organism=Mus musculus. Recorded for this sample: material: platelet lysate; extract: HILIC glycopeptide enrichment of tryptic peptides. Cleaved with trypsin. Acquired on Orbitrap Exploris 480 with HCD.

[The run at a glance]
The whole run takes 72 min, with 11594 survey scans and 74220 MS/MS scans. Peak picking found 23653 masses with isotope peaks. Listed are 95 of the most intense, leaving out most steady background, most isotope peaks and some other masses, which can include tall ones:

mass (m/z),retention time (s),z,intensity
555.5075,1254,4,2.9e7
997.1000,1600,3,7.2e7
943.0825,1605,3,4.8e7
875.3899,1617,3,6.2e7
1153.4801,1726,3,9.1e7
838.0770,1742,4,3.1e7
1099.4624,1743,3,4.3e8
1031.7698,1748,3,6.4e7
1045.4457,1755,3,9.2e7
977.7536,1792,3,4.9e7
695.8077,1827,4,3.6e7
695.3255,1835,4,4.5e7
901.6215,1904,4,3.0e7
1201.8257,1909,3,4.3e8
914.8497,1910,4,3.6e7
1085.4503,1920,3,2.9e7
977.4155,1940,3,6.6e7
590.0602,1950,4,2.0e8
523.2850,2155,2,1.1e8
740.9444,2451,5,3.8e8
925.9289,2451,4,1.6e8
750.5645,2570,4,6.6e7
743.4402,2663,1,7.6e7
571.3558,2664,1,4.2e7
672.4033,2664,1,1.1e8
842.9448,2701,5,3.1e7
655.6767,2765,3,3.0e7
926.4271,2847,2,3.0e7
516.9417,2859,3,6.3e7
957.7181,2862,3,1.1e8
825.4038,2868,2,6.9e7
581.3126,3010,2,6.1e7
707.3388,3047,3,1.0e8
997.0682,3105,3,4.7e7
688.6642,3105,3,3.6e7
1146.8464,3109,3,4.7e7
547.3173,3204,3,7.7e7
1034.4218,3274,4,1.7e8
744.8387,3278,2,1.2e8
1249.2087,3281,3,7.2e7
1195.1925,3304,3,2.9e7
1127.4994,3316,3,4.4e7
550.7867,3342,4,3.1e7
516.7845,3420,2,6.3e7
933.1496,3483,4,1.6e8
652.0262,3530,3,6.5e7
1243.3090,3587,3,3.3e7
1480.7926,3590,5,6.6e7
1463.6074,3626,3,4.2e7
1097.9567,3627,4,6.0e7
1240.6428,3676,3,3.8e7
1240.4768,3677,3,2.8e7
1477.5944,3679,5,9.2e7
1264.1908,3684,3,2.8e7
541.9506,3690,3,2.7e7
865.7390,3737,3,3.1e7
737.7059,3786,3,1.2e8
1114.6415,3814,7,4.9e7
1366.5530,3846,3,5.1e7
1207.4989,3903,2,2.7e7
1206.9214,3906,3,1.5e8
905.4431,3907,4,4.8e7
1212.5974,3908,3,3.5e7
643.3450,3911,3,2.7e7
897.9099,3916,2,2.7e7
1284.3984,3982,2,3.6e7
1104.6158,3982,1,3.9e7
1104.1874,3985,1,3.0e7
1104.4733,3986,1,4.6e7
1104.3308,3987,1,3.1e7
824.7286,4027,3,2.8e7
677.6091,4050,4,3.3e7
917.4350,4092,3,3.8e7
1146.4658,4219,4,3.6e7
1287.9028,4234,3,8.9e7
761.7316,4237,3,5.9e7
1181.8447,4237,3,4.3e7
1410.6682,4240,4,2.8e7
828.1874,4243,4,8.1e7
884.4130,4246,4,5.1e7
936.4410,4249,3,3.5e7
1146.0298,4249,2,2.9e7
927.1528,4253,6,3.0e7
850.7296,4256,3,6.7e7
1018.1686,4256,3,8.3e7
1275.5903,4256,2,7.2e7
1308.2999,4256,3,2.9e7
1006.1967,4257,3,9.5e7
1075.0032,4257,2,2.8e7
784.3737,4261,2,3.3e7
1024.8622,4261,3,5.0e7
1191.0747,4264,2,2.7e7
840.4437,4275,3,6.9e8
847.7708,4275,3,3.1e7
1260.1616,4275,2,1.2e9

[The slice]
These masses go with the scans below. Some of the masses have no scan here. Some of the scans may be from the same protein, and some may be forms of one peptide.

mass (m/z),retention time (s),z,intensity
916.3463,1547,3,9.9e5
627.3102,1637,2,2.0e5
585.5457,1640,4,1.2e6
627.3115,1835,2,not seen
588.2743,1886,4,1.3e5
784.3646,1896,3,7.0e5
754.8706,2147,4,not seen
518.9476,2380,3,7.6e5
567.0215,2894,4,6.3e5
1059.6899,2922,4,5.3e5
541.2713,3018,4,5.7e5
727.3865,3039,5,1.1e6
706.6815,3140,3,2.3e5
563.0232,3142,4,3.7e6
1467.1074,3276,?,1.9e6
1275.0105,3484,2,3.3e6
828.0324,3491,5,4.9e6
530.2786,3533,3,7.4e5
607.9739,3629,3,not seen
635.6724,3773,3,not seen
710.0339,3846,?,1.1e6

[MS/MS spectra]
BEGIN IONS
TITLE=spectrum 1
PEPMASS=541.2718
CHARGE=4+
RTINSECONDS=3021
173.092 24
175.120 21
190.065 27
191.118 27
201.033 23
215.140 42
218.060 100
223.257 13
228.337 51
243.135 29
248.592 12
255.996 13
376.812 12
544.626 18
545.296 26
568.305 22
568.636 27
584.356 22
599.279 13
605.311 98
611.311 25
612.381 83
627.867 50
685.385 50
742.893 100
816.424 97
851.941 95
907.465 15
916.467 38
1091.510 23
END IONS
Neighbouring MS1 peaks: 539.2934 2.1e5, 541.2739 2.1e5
Proposed sequence: GC(cam)IEAFDDSGKVRDPQLVR
Match confidence: 99%
Source protein: RAS guanyl-releasing protein 2 (Rasgrp2, Q9QUG9)
Fragment assignments: 175.120 = y1, 612.381 = y5, 584.356 = y10 2+, 627.867 = y11 2+, 685.385 = y12 2+, 742.893 = y13 2+, 816.424 = y14 2+, 544.626 = y14 3+, 851.941 = y15 2+, 568.305 = y15 3+, 916.467 = y16 2+, 611.311 = y16 3+, 218.060 = b2, 907.465 = y16-H2O 2+, 190.065 = a2, 215.140 = int IE-CO, 243.135 = int IE, 568.636 = y15 3+ 13C

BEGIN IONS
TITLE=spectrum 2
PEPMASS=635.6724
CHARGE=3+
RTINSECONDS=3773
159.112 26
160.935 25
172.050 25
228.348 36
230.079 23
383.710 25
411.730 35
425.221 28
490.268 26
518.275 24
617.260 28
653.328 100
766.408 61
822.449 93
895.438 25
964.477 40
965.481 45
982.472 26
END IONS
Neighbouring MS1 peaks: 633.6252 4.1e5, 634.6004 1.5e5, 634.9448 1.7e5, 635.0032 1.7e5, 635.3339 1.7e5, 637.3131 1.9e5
Proposed sequence: HSSLIDIESVPTYKWK with an M+2 precursor
Match confidence: 90%
Source protein: RAS guanyl-releasing protein 2 (Rasgrp2, Q9QUG9)
Fragment assignments: 822.449 = y6, 411.730 = y6 2+, 425.221 = b4, 653.328 = b6, 766.408 = b7, 383.710 = b7 2+, 895.438 = b8, 982.472 = b9, 964.477 = b9-H2O, 490.268 = int PTYK, 965.481 = b9-H2O 13C

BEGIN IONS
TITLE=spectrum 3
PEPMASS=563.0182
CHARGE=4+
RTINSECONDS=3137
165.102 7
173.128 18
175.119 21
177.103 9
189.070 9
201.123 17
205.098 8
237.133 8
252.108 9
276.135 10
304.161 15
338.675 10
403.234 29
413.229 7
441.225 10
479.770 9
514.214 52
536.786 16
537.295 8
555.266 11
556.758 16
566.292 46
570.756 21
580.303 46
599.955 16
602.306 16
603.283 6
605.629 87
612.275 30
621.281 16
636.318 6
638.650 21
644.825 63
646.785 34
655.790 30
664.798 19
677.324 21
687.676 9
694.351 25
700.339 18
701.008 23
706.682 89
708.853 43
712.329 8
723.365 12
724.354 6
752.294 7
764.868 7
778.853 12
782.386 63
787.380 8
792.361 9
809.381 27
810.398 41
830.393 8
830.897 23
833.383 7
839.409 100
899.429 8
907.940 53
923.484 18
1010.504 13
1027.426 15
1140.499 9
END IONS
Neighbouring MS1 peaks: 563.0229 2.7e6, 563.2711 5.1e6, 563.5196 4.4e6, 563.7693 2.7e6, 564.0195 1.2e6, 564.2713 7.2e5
Proposed sequence: MGFVHNFQESNSLRPVAC(cam)R
Match confidence: 90%
Source protein: RAS guanyl-releasing protein 2 (Rasgrp2, Q9QUG9)
Fragment assignments: 175.119 = y1, 602.306 = y5, 479.770 = y8 2+, 536.786 = y9 2+, 580.303 = y10 2+, 644.825 = y11 2+, 708.853 = y12 2+, 782.386 = y13 2+, 839.409 = y14 2+, 907.940 = y15 2+, 605.629 = y15 3+, 638.650 = y16 3+, 687.676 = y17 3+, 706.682 = y18 3+, 189.070 = b2, 833.383 = b7, 636.318 = y11-NH3 2+, 700.339 = y12-NH3 2+, 830.897 = y14-NH3 2+, 899.429 = y15-NH3 2+, 173.128 = int SL-CO, 177.103 = int GF-CO, 201.123 = int SL, 205.098 = int GF, 237.133 = int VH, 252.108 = int HN, 441.225 = int GFVH
Further peaks fit a co-eluting peptide: FQSSHHSTDITSLDQYVER/4 at m/z 563.27, with 276.135 = b2, 304.161 = y2, 566.292 = y4, 694.351 = y5, 809.381 = y6, 1027.426 = b9

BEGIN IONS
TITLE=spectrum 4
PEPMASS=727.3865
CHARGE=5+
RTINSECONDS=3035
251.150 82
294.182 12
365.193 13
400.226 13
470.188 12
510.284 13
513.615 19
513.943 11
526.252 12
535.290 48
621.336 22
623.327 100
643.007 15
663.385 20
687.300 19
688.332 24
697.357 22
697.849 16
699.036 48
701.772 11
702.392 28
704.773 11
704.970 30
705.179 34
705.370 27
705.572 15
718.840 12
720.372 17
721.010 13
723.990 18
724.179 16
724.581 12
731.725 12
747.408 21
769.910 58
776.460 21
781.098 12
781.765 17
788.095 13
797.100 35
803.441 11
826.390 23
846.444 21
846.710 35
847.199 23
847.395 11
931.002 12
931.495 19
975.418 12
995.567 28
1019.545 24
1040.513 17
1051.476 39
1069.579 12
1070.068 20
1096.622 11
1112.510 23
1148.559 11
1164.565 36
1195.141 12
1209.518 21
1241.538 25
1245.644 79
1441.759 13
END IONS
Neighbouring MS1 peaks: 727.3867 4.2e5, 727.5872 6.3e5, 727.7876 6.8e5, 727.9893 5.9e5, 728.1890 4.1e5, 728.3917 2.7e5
Proposed sequence: LHNLNQESDLKTPGPKPGPAPPVPENELKPGFSK
Match confidence: 90%
Source protein: FYN-binding protein 1 (Fyb1, O35601)
Fragment assignments: 535.290 = y5, 663.385 = y6, 776.460 = y7, 1019.545 = y9, 510.284 = y9 2+, 1245.644 = y11, 623.327 = y11 2+, 1441.759 = y13, 769.910 = y14 2+, 513.615 = y14 3+, 931.002 = y18 2+, 747.408 = y22 3+, 781.098 = y23 3+, 704.773 = y33 5+, 251.150 = b2, 365.193 = b3, 720.372 = b6, 1051.476 = b9, 526.252 = b9 2+, 1164.565 = b10, 697.357 = b12 2+, 643.007 = b18 3+, 699.036 = b20 3+, 723.990 = parent-NH3 5+, 294.182 = int PPV, 470.188 = int PENE, 704.970 = y33 5+ 13C

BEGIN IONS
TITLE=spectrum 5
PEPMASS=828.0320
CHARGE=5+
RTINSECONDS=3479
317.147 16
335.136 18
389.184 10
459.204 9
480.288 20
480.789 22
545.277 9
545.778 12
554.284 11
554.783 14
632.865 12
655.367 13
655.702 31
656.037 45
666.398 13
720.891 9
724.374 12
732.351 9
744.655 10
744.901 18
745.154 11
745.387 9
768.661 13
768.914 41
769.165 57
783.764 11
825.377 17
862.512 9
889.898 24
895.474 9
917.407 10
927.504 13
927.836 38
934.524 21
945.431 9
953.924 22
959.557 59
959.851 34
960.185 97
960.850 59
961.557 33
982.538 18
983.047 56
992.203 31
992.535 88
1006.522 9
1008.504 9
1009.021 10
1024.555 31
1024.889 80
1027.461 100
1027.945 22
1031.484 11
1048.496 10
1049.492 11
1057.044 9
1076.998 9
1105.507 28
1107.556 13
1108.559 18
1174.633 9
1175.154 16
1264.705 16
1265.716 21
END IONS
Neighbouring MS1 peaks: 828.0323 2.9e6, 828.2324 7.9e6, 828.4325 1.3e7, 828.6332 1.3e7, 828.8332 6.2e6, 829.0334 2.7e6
Proposed sequence: SQTPYSTTSLPPPPPTHPASQPPLPASHPAHPPVPSLPPR
Match confidence: 60%
Source protein: FYN-binding protein 1 (Fyb1, O35601), if the peptide is right
Fragment assignments: 666.398 = y6, 862.512 = y8, 959.557 = y9, 480.288 = y9 2+, 1264.705 = y12, 632.865 = y12 2+, 744.901 = y14 2+, 982.538 = y19 2+, 655.367 = y19 3+, 317.147 = b3, 1048.496 = b10-H2O, 1049.492 = b10-NH3, 480.789 = y9 2+ 13C, 1265.716 = y12 13C

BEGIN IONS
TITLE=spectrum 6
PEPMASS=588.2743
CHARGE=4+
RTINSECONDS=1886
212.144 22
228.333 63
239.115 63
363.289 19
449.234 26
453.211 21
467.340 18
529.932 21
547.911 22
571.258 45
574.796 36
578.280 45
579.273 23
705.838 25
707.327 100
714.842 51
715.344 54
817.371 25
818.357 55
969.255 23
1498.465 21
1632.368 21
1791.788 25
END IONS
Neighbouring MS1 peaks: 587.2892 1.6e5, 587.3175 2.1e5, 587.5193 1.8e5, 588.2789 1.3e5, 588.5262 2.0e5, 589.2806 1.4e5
Proposed sequence: HTFGQKPSLSTEDSQEENTSK
Match confidence: 90%
Source protein: FYN-binding protein 1 (Fyb1, O35601)
Fragment assignments: 449.234 = y4, 578.280 = y5, 707.327 = y6, 239.115 = b2, 571.258 = b5, 714.842 = b13 2+, 817.371 = y7-H2O, 818.357 = y7-NH3, 705.838 = b13-H2O 2+, 715.344 = b13 2+ 13C

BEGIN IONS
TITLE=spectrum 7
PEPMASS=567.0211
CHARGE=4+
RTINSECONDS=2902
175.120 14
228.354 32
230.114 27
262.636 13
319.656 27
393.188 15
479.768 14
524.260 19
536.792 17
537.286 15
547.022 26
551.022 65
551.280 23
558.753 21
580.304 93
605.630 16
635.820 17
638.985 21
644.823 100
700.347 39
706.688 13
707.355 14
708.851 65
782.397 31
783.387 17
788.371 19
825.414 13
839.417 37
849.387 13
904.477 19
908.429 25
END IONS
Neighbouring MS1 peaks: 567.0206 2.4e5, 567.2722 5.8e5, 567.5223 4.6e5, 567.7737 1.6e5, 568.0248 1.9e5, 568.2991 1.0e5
Relative to scan 3, this peptide measures about 16.01 Da heavier. Recurring here: that scan's y9 2+, y10 2+, y11 2+, y12 2+, y13 2+, y14 2+, y15 3+ and y18 3+. Shifted by that mass: scan 3's b7 to 849.387.
Proposed sequence: M(ox)GFVHNFQESNSLRPVAC(cam)R
Match confidence: 98%
Source protein: RAS guanyl-releasing protein 2 (Rasgrp2, Q9QUG9)
Fragment assignments: 175.120 = y1, 479.768 = y8 2+, 536.792 = y9 2+, 580.304 = y10 2+, 644.823 = y11 2+, 708.851 = y12 2+, 782.397 = y13 2+, 839.417 = y14 2+, 605.630 = y15 3+, 706.688 = y18 3+, 849.387 = b7, 635.820 = y11-H2O 2+, 700.347 = y12-NH3 2+, 551.022 = parent-CH4SO 4+

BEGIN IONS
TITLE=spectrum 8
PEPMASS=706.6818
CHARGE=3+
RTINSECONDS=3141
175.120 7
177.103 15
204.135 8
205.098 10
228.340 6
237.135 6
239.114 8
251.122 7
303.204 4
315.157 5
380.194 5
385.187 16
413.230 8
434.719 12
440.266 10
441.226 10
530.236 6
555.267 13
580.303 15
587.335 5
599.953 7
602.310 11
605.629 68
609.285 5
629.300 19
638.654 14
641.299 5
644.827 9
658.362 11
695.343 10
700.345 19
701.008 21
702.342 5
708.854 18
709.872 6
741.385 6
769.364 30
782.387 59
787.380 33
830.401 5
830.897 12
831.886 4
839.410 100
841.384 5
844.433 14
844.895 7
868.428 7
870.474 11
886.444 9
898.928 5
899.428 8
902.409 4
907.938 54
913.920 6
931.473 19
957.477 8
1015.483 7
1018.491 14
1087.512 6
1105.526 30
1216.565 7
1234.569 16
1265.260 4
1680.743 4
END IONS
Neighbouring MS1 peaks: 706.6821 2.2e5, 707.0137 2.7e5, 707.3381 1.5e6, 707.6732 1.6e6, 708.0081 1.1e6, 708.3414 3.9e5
Relative to scan 3, the neutral mass is about 131.02 Da lighter. The two peak together, so the shorter may have broken off the longer in the ion source. Shared peaks include that scan's y10 2+, y11 2+, y12 2+, y13 2+, y14 2+, y15 2+, y15 3+ and y16 3+.
Proposed sequence: GFVHNFQESNSLRPVAC(cam)R
Match confidence: 99%
Source protein: RAS guanyl-releasing protein 2 (Rasgrp2, Q9QUG9)
Fragment assignments: 175.120 = y1, 602.310 = y5, 580.303 = y10 2+, 644.827 = y11 2+, 708.854 = y12 2+, 782.387 = y13 2+, 839.410 = y14 2+, 907.938 = y15 2+, 605.629 = y15 3+, 957.477 = y16 2+, 638.654 = y16 3+, 205.098 = b2, 441.226 = b4, 555.267 = b5, 702.342 = b6, 830.401 = b7, 741.385 = y6-NH3, 700.345 = y12-NH3 2+, 830.897 = y14-NH3 2+, 898.928 = y15-H2O 2+, 899.428 = y15-NH3 2+, 177.103 = a2, 413.230 = a4, 701.008 = parent-NH3 3+, 237.135 = int VH

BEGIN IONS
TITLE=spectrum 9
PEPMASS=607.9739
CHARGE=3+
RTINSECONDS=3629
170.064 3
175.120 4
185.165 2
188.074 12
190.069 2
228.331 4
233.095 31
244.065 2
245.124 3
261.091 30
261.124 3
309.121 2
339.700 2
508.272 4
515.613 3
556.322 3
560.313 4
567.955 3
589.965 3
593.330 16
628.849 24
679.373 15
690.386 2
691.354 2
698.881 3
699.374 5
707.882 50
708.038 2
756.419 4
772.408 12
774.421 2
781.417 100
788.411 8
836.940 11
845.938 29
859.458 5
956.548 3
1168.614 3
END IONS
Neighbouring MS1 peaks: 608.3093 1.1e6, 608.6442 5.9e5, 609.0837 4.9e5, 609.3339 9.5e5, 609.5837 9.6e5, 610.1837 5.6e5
Proposed sequence: MEFGTAGLRAPMGAGISR
Match confidence: 99%
Source protein: Phosphopentomutase (Pgm2, Q7TSV4)
Fragment assignments: 175.120 = y1, 560.313 = y6, 691.354 = y7, 788.411 = y8, 859.458 = y9, 508.272 = y10 2+, 593.330 = y12 2+, 628.849 = y13 2+, 679.373 = y14 2+, 707.882 = y15 2+, 781.417 = y16 2+, 845.938 = y17 2+, 261.091 = b2, 245.124 = y2-NH3, 1168.614 = y12-NH3, 698.881 = y15-H2O 2+, 699.374 = y15-NH3 2+, 772.408 = y16-H2O 2+, 836.940 = y17-H2O 2+, 233.095 = a2

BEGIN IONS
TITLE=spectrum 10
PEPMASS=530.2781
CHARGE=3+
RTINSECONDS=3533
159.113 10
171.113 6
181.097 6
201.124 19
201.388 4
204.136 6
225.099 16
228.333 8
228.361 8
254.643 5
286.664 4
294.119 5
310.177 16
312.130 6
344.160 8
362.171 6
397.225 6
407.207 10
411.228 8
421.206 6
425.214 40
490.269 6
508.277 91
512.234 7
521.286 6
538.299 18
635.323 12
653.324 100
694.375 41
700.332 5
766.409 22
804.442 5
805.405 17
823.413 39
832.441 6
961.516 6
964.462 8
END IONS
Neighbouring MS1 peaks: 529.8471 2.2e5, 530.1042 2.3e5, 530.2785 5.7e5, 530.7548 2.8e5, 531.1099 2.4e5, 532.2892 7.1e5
Proposed sequence: HSSLIDIESVPTYK
Match confidence: 99%
Source protein: RAS guanyl-releasing protein 2 (Rasgrp2, Q9QUG9)
Fragment assignments: 310.177 = y2, 411.228 = y3, 508.277 = y4, 254.643 = y4 2+, 694.375 = y6, 823.413 = y7, 225.099 = b2, 312.130 = b3, 425.214 = b4, 538.299 = b5, 653.324 = b6, 766.409 = b7, 490.269 = y4-H2O, 805.405 = y7-H2O, 294.119 = b3-H2O, 407.207 = b4-H2O, 635.323 = b6-H2O, 964.462 = b9-H2O, 201.124 = int SL, 344.160 = int PTY-H2O, 362.171 = int PTY

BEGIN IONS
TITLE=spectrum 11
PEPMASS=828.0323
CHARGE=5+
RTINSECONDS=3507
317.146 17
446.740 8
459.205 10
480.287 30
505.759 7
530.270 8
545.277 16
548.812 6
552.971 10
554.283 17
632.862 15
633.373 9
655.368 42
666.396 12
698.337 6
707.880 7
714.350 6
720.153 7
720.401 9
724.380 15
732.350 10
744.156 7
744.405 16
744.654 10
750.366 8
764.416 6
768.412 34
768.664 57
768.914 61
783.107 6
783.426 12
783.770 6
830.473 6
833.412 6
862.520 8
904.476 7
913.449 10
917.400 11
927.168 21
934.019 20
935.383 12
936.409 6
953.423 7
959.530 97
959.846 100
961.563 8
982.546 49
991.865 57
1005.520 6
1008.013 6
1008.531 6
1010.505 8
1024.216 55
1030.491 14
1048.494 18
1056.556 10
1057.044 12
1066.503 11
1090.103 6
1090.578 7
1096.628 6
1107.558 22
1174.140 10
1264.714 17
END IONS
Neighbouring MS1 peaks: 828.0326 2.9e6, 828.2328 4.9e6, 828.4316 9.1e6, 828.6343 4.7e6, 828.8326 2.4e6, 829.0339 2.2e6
Proposed sequence: SQTPYSTTSLPPPPPTHPASQPPLPASHPAHPPVPSLPPR
Match confidence: 90%
Source protein: FYN-binding protein 1 (Fyb1, O35601)
Fragment assignments: 666.396 = y6, 862.520 = y8, 480.287 = y9 2+, 1096.628 = y10, 548.812 = y10 2+, 1264.714 = y12, 632.862 = y12 2+, 552.971 = y16 3+, 934.019 = y18 2+, 982.546 = y19 2+, 655.368 = y19 3+, 1090.103 = y21 2+, 1174.140 = y23 2+, 783.107 = y23 3+, 927.168 = y27 3+, 959.530 = y28 3+, 991.865 = y29 3+, 1024.216 = y30 3+, 317.146 = b3, 953.423 = b9, 1066.503 = b10, 936.409 = b9-NH3, 1048.494 = b10-H2O, 530.270 = int PPPTH

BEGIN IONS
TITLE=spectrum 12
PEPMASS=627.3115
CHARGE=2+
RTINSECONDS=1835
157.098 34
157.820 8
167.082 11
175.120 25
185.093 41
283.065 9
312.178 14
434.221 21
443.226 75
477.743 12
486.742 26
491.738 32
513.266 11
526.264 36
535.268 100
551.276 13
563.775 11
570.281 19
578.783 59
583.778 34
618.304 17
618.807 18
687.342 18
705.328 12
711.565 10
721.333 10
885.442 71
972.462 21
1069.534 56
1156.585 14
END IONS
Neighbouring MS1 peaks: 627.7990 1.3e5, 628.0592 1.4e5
Proposed sequence: PSPSPTHTHHR
Match confidence: 99%
Source protein: RAS guanyl-releasing protein 2 (Rasgrp2, Q9QUG9)
Fragment assignments: 175.120 = y1, 312.178 = y2, 687.342 = y5, 885.442 = y7, 443.226 = y7 2+, 486.742 = y8 2+, 1069.534 = y9, 535.268 = y9 2+, 578.783 = y10 2+, 185.093 = b2, 434.221 = y7-H2O 2+, 477.743 = y8-H2O 2+, 526.264 = y9-H2O 2+, 167.082 = b2-H2O, 157.098 = a2, 618.304 = parent-H2O 2+, 618.807 = parent-NH3 2+

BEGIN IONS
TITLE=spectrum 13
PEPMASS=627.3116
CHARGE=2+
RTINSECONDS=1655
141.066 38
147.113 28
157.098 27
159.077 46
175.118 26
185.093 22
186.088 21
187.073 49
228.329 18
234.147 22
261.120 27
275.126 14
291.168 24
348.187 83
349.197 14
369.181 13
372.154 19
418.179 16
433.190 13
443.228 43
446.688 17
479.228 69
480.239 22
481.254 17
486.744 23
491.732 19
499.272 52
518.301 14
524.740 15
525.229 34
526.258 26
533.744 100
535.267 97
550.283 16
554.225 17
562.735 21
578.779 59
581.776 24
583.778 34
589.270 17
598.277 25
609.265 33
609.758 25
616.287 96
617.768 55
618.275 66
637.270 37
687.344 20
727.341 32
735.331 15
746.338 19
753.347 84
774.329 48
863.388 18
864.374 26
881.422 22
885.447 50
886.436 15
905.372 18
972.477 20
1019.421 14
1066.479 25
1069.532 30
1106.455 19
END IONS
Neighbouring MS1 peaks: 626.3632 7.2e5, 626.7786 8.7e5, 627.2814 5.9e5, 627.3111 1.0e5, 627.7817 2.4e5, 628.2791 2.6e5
The same precursor as scan 12, but 3 min earlier. Shared peaks include scan 12's y1, y5, y7, y7 2+, y8 2+, y9, y9 2+ and y10 2+.
Proposed sequence: PSPSPTHTHHR
Match confidence: 99%
Source protein: RAS guanyl-releasing protein 2 (Rasgrp2, Q9QUG9)
Fragment assignments: 175.118 = y1, 550.283 = y4, 687.344 = y5, 885.447 = y7, 443.228 = y7 2+, 972.477 = y8, 486.744 = y8 2+, 1069.532 = y9, 535.267 = y9 2+, 578.779 = y10 2+, 185.093 = b2, 369.181 = b4, 526.258 = y9-H2O 2+, 157.098 = a2

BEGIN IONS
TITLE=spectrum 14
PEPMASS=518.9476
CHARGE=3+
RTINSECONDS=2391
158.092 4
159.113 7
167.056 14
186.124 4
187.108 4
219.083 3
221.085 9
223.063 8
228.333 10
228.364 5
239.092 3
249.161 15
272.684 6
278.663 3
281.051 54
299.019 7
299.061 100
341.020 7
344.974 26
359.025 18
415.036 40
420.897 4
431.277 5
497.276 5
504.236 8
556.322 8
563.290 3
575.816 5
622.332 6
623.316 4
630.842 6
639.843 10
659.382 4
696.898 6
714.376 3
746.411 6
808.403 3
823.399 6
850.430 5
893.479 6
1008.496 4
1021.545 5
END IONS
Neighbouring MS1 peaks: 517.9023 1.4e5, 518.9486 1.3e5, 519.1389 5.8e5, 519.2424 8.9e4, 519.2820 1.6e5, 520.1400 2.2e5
Proposed sequence: YLEKQFSDLKQR
Match confidence: 90%
Source protein: Phosphopentomutase (Pgm2, Q7TSV4)
Fragment assignments: 431.277 = y3, 272.684 = y4 2+, 659.382 = y5, 746.411 = y6, 893.479 = y7, 1021.545 = y8, 639.843 = y10 2+, 158.092 = y1-NH3, 630.842 = y10-H2O 2+, 249.161 = a2

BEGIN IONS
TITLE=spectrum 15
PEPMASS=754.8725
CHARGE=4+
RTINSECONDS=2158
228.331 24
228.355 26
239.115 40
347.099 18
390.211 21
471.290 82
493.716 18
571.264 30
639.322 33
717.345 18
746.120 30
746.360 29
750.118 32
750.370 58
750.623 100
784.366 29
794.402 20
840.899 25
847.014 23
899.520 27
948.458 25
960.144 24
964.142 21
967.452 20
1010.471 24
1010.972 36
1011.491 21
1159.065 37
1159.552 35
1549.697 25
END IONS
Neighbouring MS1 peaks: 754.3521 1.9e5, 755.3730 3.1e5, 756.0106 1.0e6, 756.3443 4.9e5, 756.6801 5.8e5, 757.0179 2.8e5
Proposed sequence: HTFGQKPSLSTEDSQEENTSKNVPVQK with an M+1 precursor
Match confidence: 90%
Source protein: FYN-binding protein 1 (Fyb1, O35601)
Fragment assignments: 471.290 = y4, 899.520 = y8, 794.402 = y14 2+, 1010.471 = y18 2+, 1159.065 = y21 2+, 960.144 = y26 3+, 239.115 = b2, 571.264 = b5, 750.118 = parent-H2O 4+, 750.370 = parent-NH3 4+, 750.623 = parent-NH3 4+ 13C, 1010.972 = y18 2+ 13C

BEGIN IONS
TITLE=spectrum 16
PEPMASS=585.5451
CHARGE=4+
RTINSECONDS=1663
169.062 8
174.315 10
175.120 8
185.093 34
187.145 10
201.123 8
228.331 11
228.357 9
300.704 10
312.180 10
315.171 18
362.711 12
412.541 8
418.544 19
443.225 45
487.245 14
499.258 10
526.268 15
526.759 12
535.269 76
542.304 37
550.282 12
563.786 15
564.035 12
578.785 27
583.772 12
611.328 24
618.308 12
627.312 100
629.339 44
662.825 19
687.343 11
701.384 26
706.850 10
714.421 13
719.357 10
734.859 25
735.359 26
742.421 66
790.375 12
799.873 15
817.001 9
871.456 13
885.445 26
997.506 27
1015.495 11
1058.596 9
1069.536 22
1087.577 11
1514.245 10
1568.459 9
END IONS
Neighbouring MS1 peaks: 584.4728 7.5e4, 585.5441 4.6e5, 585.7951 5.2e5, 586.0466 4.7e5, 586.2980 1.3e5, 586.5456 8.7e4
Against scan 13, this peptide measures about 1085.54 Da heavier. The peaks in common include scan 13's y1, y4, y5, y7, y7 2+, y9, y9 2+ and y10 2+.
Proposed sequence: RAQSVSLEGSAPSPSPTHTHHR
Match confidence: 99%
Source protein: RAS guanyl-releasing protein 2 (Rasgrp2, Q9QUG9)
Fragment assignments: 175.120 = y1, 312.180 = y2, 550.282 = y4, 687.343 = y5, 885.445 = y7, 443.225 = y7 2+, 1069.536 = y9, 535.269 = y9 2+, 578.785 = y10 2+, 627.312 = y11 2+, 418.544 = y11 3+, 662.825 = y12 2+, 734.859 = y14 2+, 542.304 = b5, 629.339 = b6, 315.171 = b6 2+, 742.421 = b7, 871.456 = b8, 526.268 = y9-H2O 2+, 526.759 = y9-NH3 2+, 618.308 = y11-H2O 2+, 790.375 = y15-H2O 2+, 611.328 = b6-H2O, 362.711 = b7-H2O 2+, 997.506 = b10-H2O, 499.258 = b10-H2O 2+, 719.357 = b15-NH3 2+, 714.421 = a7, 185.093 = int PS, 201.123 = int SL, 735.359 = y14 2+ 13C

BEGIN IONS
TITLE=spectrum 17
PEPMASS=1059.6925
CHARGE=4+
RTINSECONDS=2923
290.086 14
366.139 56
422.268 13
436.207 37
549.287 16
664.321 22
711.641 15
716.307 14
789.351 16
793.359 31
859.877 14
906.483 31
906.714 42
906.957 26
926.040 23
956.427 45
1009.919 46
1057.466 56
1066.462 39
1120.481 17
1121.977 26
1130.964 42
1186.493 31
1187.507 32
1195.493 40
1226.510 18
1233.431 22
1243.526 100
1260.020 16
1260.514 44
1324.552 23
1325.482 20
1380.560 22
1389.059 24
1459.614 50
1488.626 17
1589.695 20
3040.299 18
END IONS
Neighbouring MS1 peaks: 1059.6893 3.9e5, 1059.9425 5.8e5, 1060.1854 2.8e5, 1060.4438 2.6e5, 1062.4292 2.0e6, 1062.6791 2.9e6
Proposed sequence: HPINDENQDGVMHSDGTGNLEEEQESEGETYEDIDSSK with an M+1 precursor
Match confidence: 80%
Runners-up: HPINDENQDGVMHSDGTGNLEEEQ(deam)ESEGETYEDIDSSK 10%
Deamidation and a 13C precursor both add about 1 Da.
Source protein: FYN-binding protein 1 (Fyb1, O35601)
Fragment assignments under the best match: 436.207 = y4, 549.287 = y5, 664.321 = y6, 793.359 = y7, 956.427 = y8, 1057.466 = y9, 1186.493 = y10, 1243.526 = y11, 1459.614 = y13, 1120.481 = b10, 1009.919 = b19 2+, 1066.462 = b20 2+, 1130.964 = b21 2+, 1195.493 = b22 2+, 1260.020 = b23 2+, 926.040 = b25 3+, 1226.510 = y11-NH3, 1121.977 = b21-H2O 2+, 1260.514 = b23 2+ 13C

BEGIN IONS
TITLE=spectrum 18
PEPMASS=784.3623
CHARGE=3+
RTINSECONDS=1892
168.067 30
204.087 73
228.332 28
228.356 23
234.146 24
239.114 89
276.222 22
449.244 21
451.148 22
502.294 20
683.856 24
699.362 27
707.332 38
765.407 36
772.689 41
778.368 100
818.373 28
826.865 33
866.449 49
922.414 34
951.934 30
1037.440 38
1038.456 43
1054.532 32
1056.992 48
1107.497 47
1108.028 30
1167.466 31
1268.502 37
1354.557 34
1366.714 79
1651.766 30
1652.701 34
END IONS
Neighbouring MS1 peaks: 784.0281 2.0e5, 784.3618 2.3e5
Proposed sequence: no peptide assigned

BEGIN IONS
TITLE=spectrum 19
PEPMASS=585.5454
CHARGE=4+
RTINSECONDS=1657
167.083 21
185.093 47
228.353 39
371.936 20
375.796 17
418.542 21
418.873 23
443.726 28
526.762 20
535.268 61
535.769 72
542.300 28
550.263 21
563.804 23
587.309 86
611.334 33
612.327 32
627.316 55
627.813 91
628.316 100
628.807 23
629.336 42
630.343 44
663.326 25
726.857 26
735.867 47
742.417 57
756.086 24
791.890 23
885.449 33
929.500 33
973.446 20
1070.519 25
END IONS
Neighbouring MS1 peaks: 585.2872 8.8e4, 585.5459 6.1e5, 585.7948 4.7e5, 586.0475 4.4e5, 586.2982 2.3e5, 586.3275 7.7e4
The same precursor as scan 16 and at about the same time. Recurring here: scan 16's b5, b6, b7, y7, y9 2+, y11 2+ and y11 3+.
Proposed sequence: RAQSVSLEGSAPSPSPTHTHHR
Match confidence: 90%
Source protein: RAS guanyl-releasing protein 2 (Rasgrp2, Q9QUG9)
Fragment assignments: 885.449 = y7, 535.268 = y9 2+, 627.316 = y11 2+, 418.542 = y11 3+, 542.300 = b5, 629.336 = b6, 742.417 = b7, 526.762 = y9-NH3 2+, 611.334 = b6-H2O, 418.873 = y11 3+ 13C, 535.769 = y9 2+ 13C

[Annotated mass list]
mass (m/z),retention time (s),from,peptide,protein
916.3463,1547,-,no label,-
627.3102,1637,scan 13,PSPSPTHTHHR,Rasgrp2
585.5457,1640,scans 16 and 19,RAQSVSLEGSAPSPSPTHTHHR,Rasgrp2
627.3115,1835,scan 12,PSPSPTHTHHR,Rasgrp2
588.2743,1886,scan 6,HTFGQKPSLSTEDSQEENTSK,Fyb1
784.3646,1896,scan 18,no label,-
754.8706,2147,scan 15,HTFGQKPSLSTEDSQEENTSKNVPVQK with an M+1 precursor,Fyb1
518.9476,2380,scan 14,YLEKQFSDLKQR,Pgm2
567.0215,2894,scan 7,M(ox)GFVHNFQESNSLRPVAC(cam)R,Rasgrp2
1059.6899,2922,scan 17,HPINDENQDGVMHSDGTGNLEEEQESEGETYEDIDSSK with an M+1 precursor (uncertain),Fyb1
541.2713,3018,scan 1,GC(cam)IEAFDDSGKVRDPQLVR,Rasgrp2
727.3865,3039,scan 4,LHNLNQESDLKTPGPKPGPAPPVPENELKPGFSK,Fyb1
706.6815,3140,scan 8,GFVHNFQESNSLRPVAC(cam)R,Rasgrp2
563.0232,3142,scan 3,MGFVHNFQESNSLRPVAC(cam)R,Rasgrp2
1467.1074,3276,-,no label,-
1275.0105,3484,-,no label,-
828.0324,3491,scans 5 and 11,SQTPYSTTSLPPPPPTHPASQPPLPASHPAHPPVPSLPPR,Fyb1
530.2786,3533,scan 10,HSSLIDIESVPTYK,Rasgrp2
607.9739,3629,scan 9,MEFGTAGLRAPMGAGISR,Pgm2
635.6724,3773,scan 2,HSSLIDIESVPTYKWK with an M+2 precursor,Rasgrp2
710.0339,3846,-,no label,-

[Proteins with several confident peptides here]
- Scans 1, 2, 3, 7, 8, 10, 12, 13, 16 and 19: 7 peptides of RAS guanyl-releasing protein 2 (Rasgrp2, Q9QUG9). These scans cover residues 19-37, 115-130, 495-513 and 551-572 of its 608 residues.
- Scans 4, 6, 11, 15 and 17: 5 peptides of FYN-binding protein 1 (Fyb1, O35601). These scans cover residues 137-170, 194-220, 371-410 and 420-457 of its 819 residues. Scan 5 may belong here too.
- Scans 9 and 14: 2 peptides of Phosphopentomutase (Pgm2, Q7TSV4). These scans cover residues 63-80 and 96-107 of its 620 residues.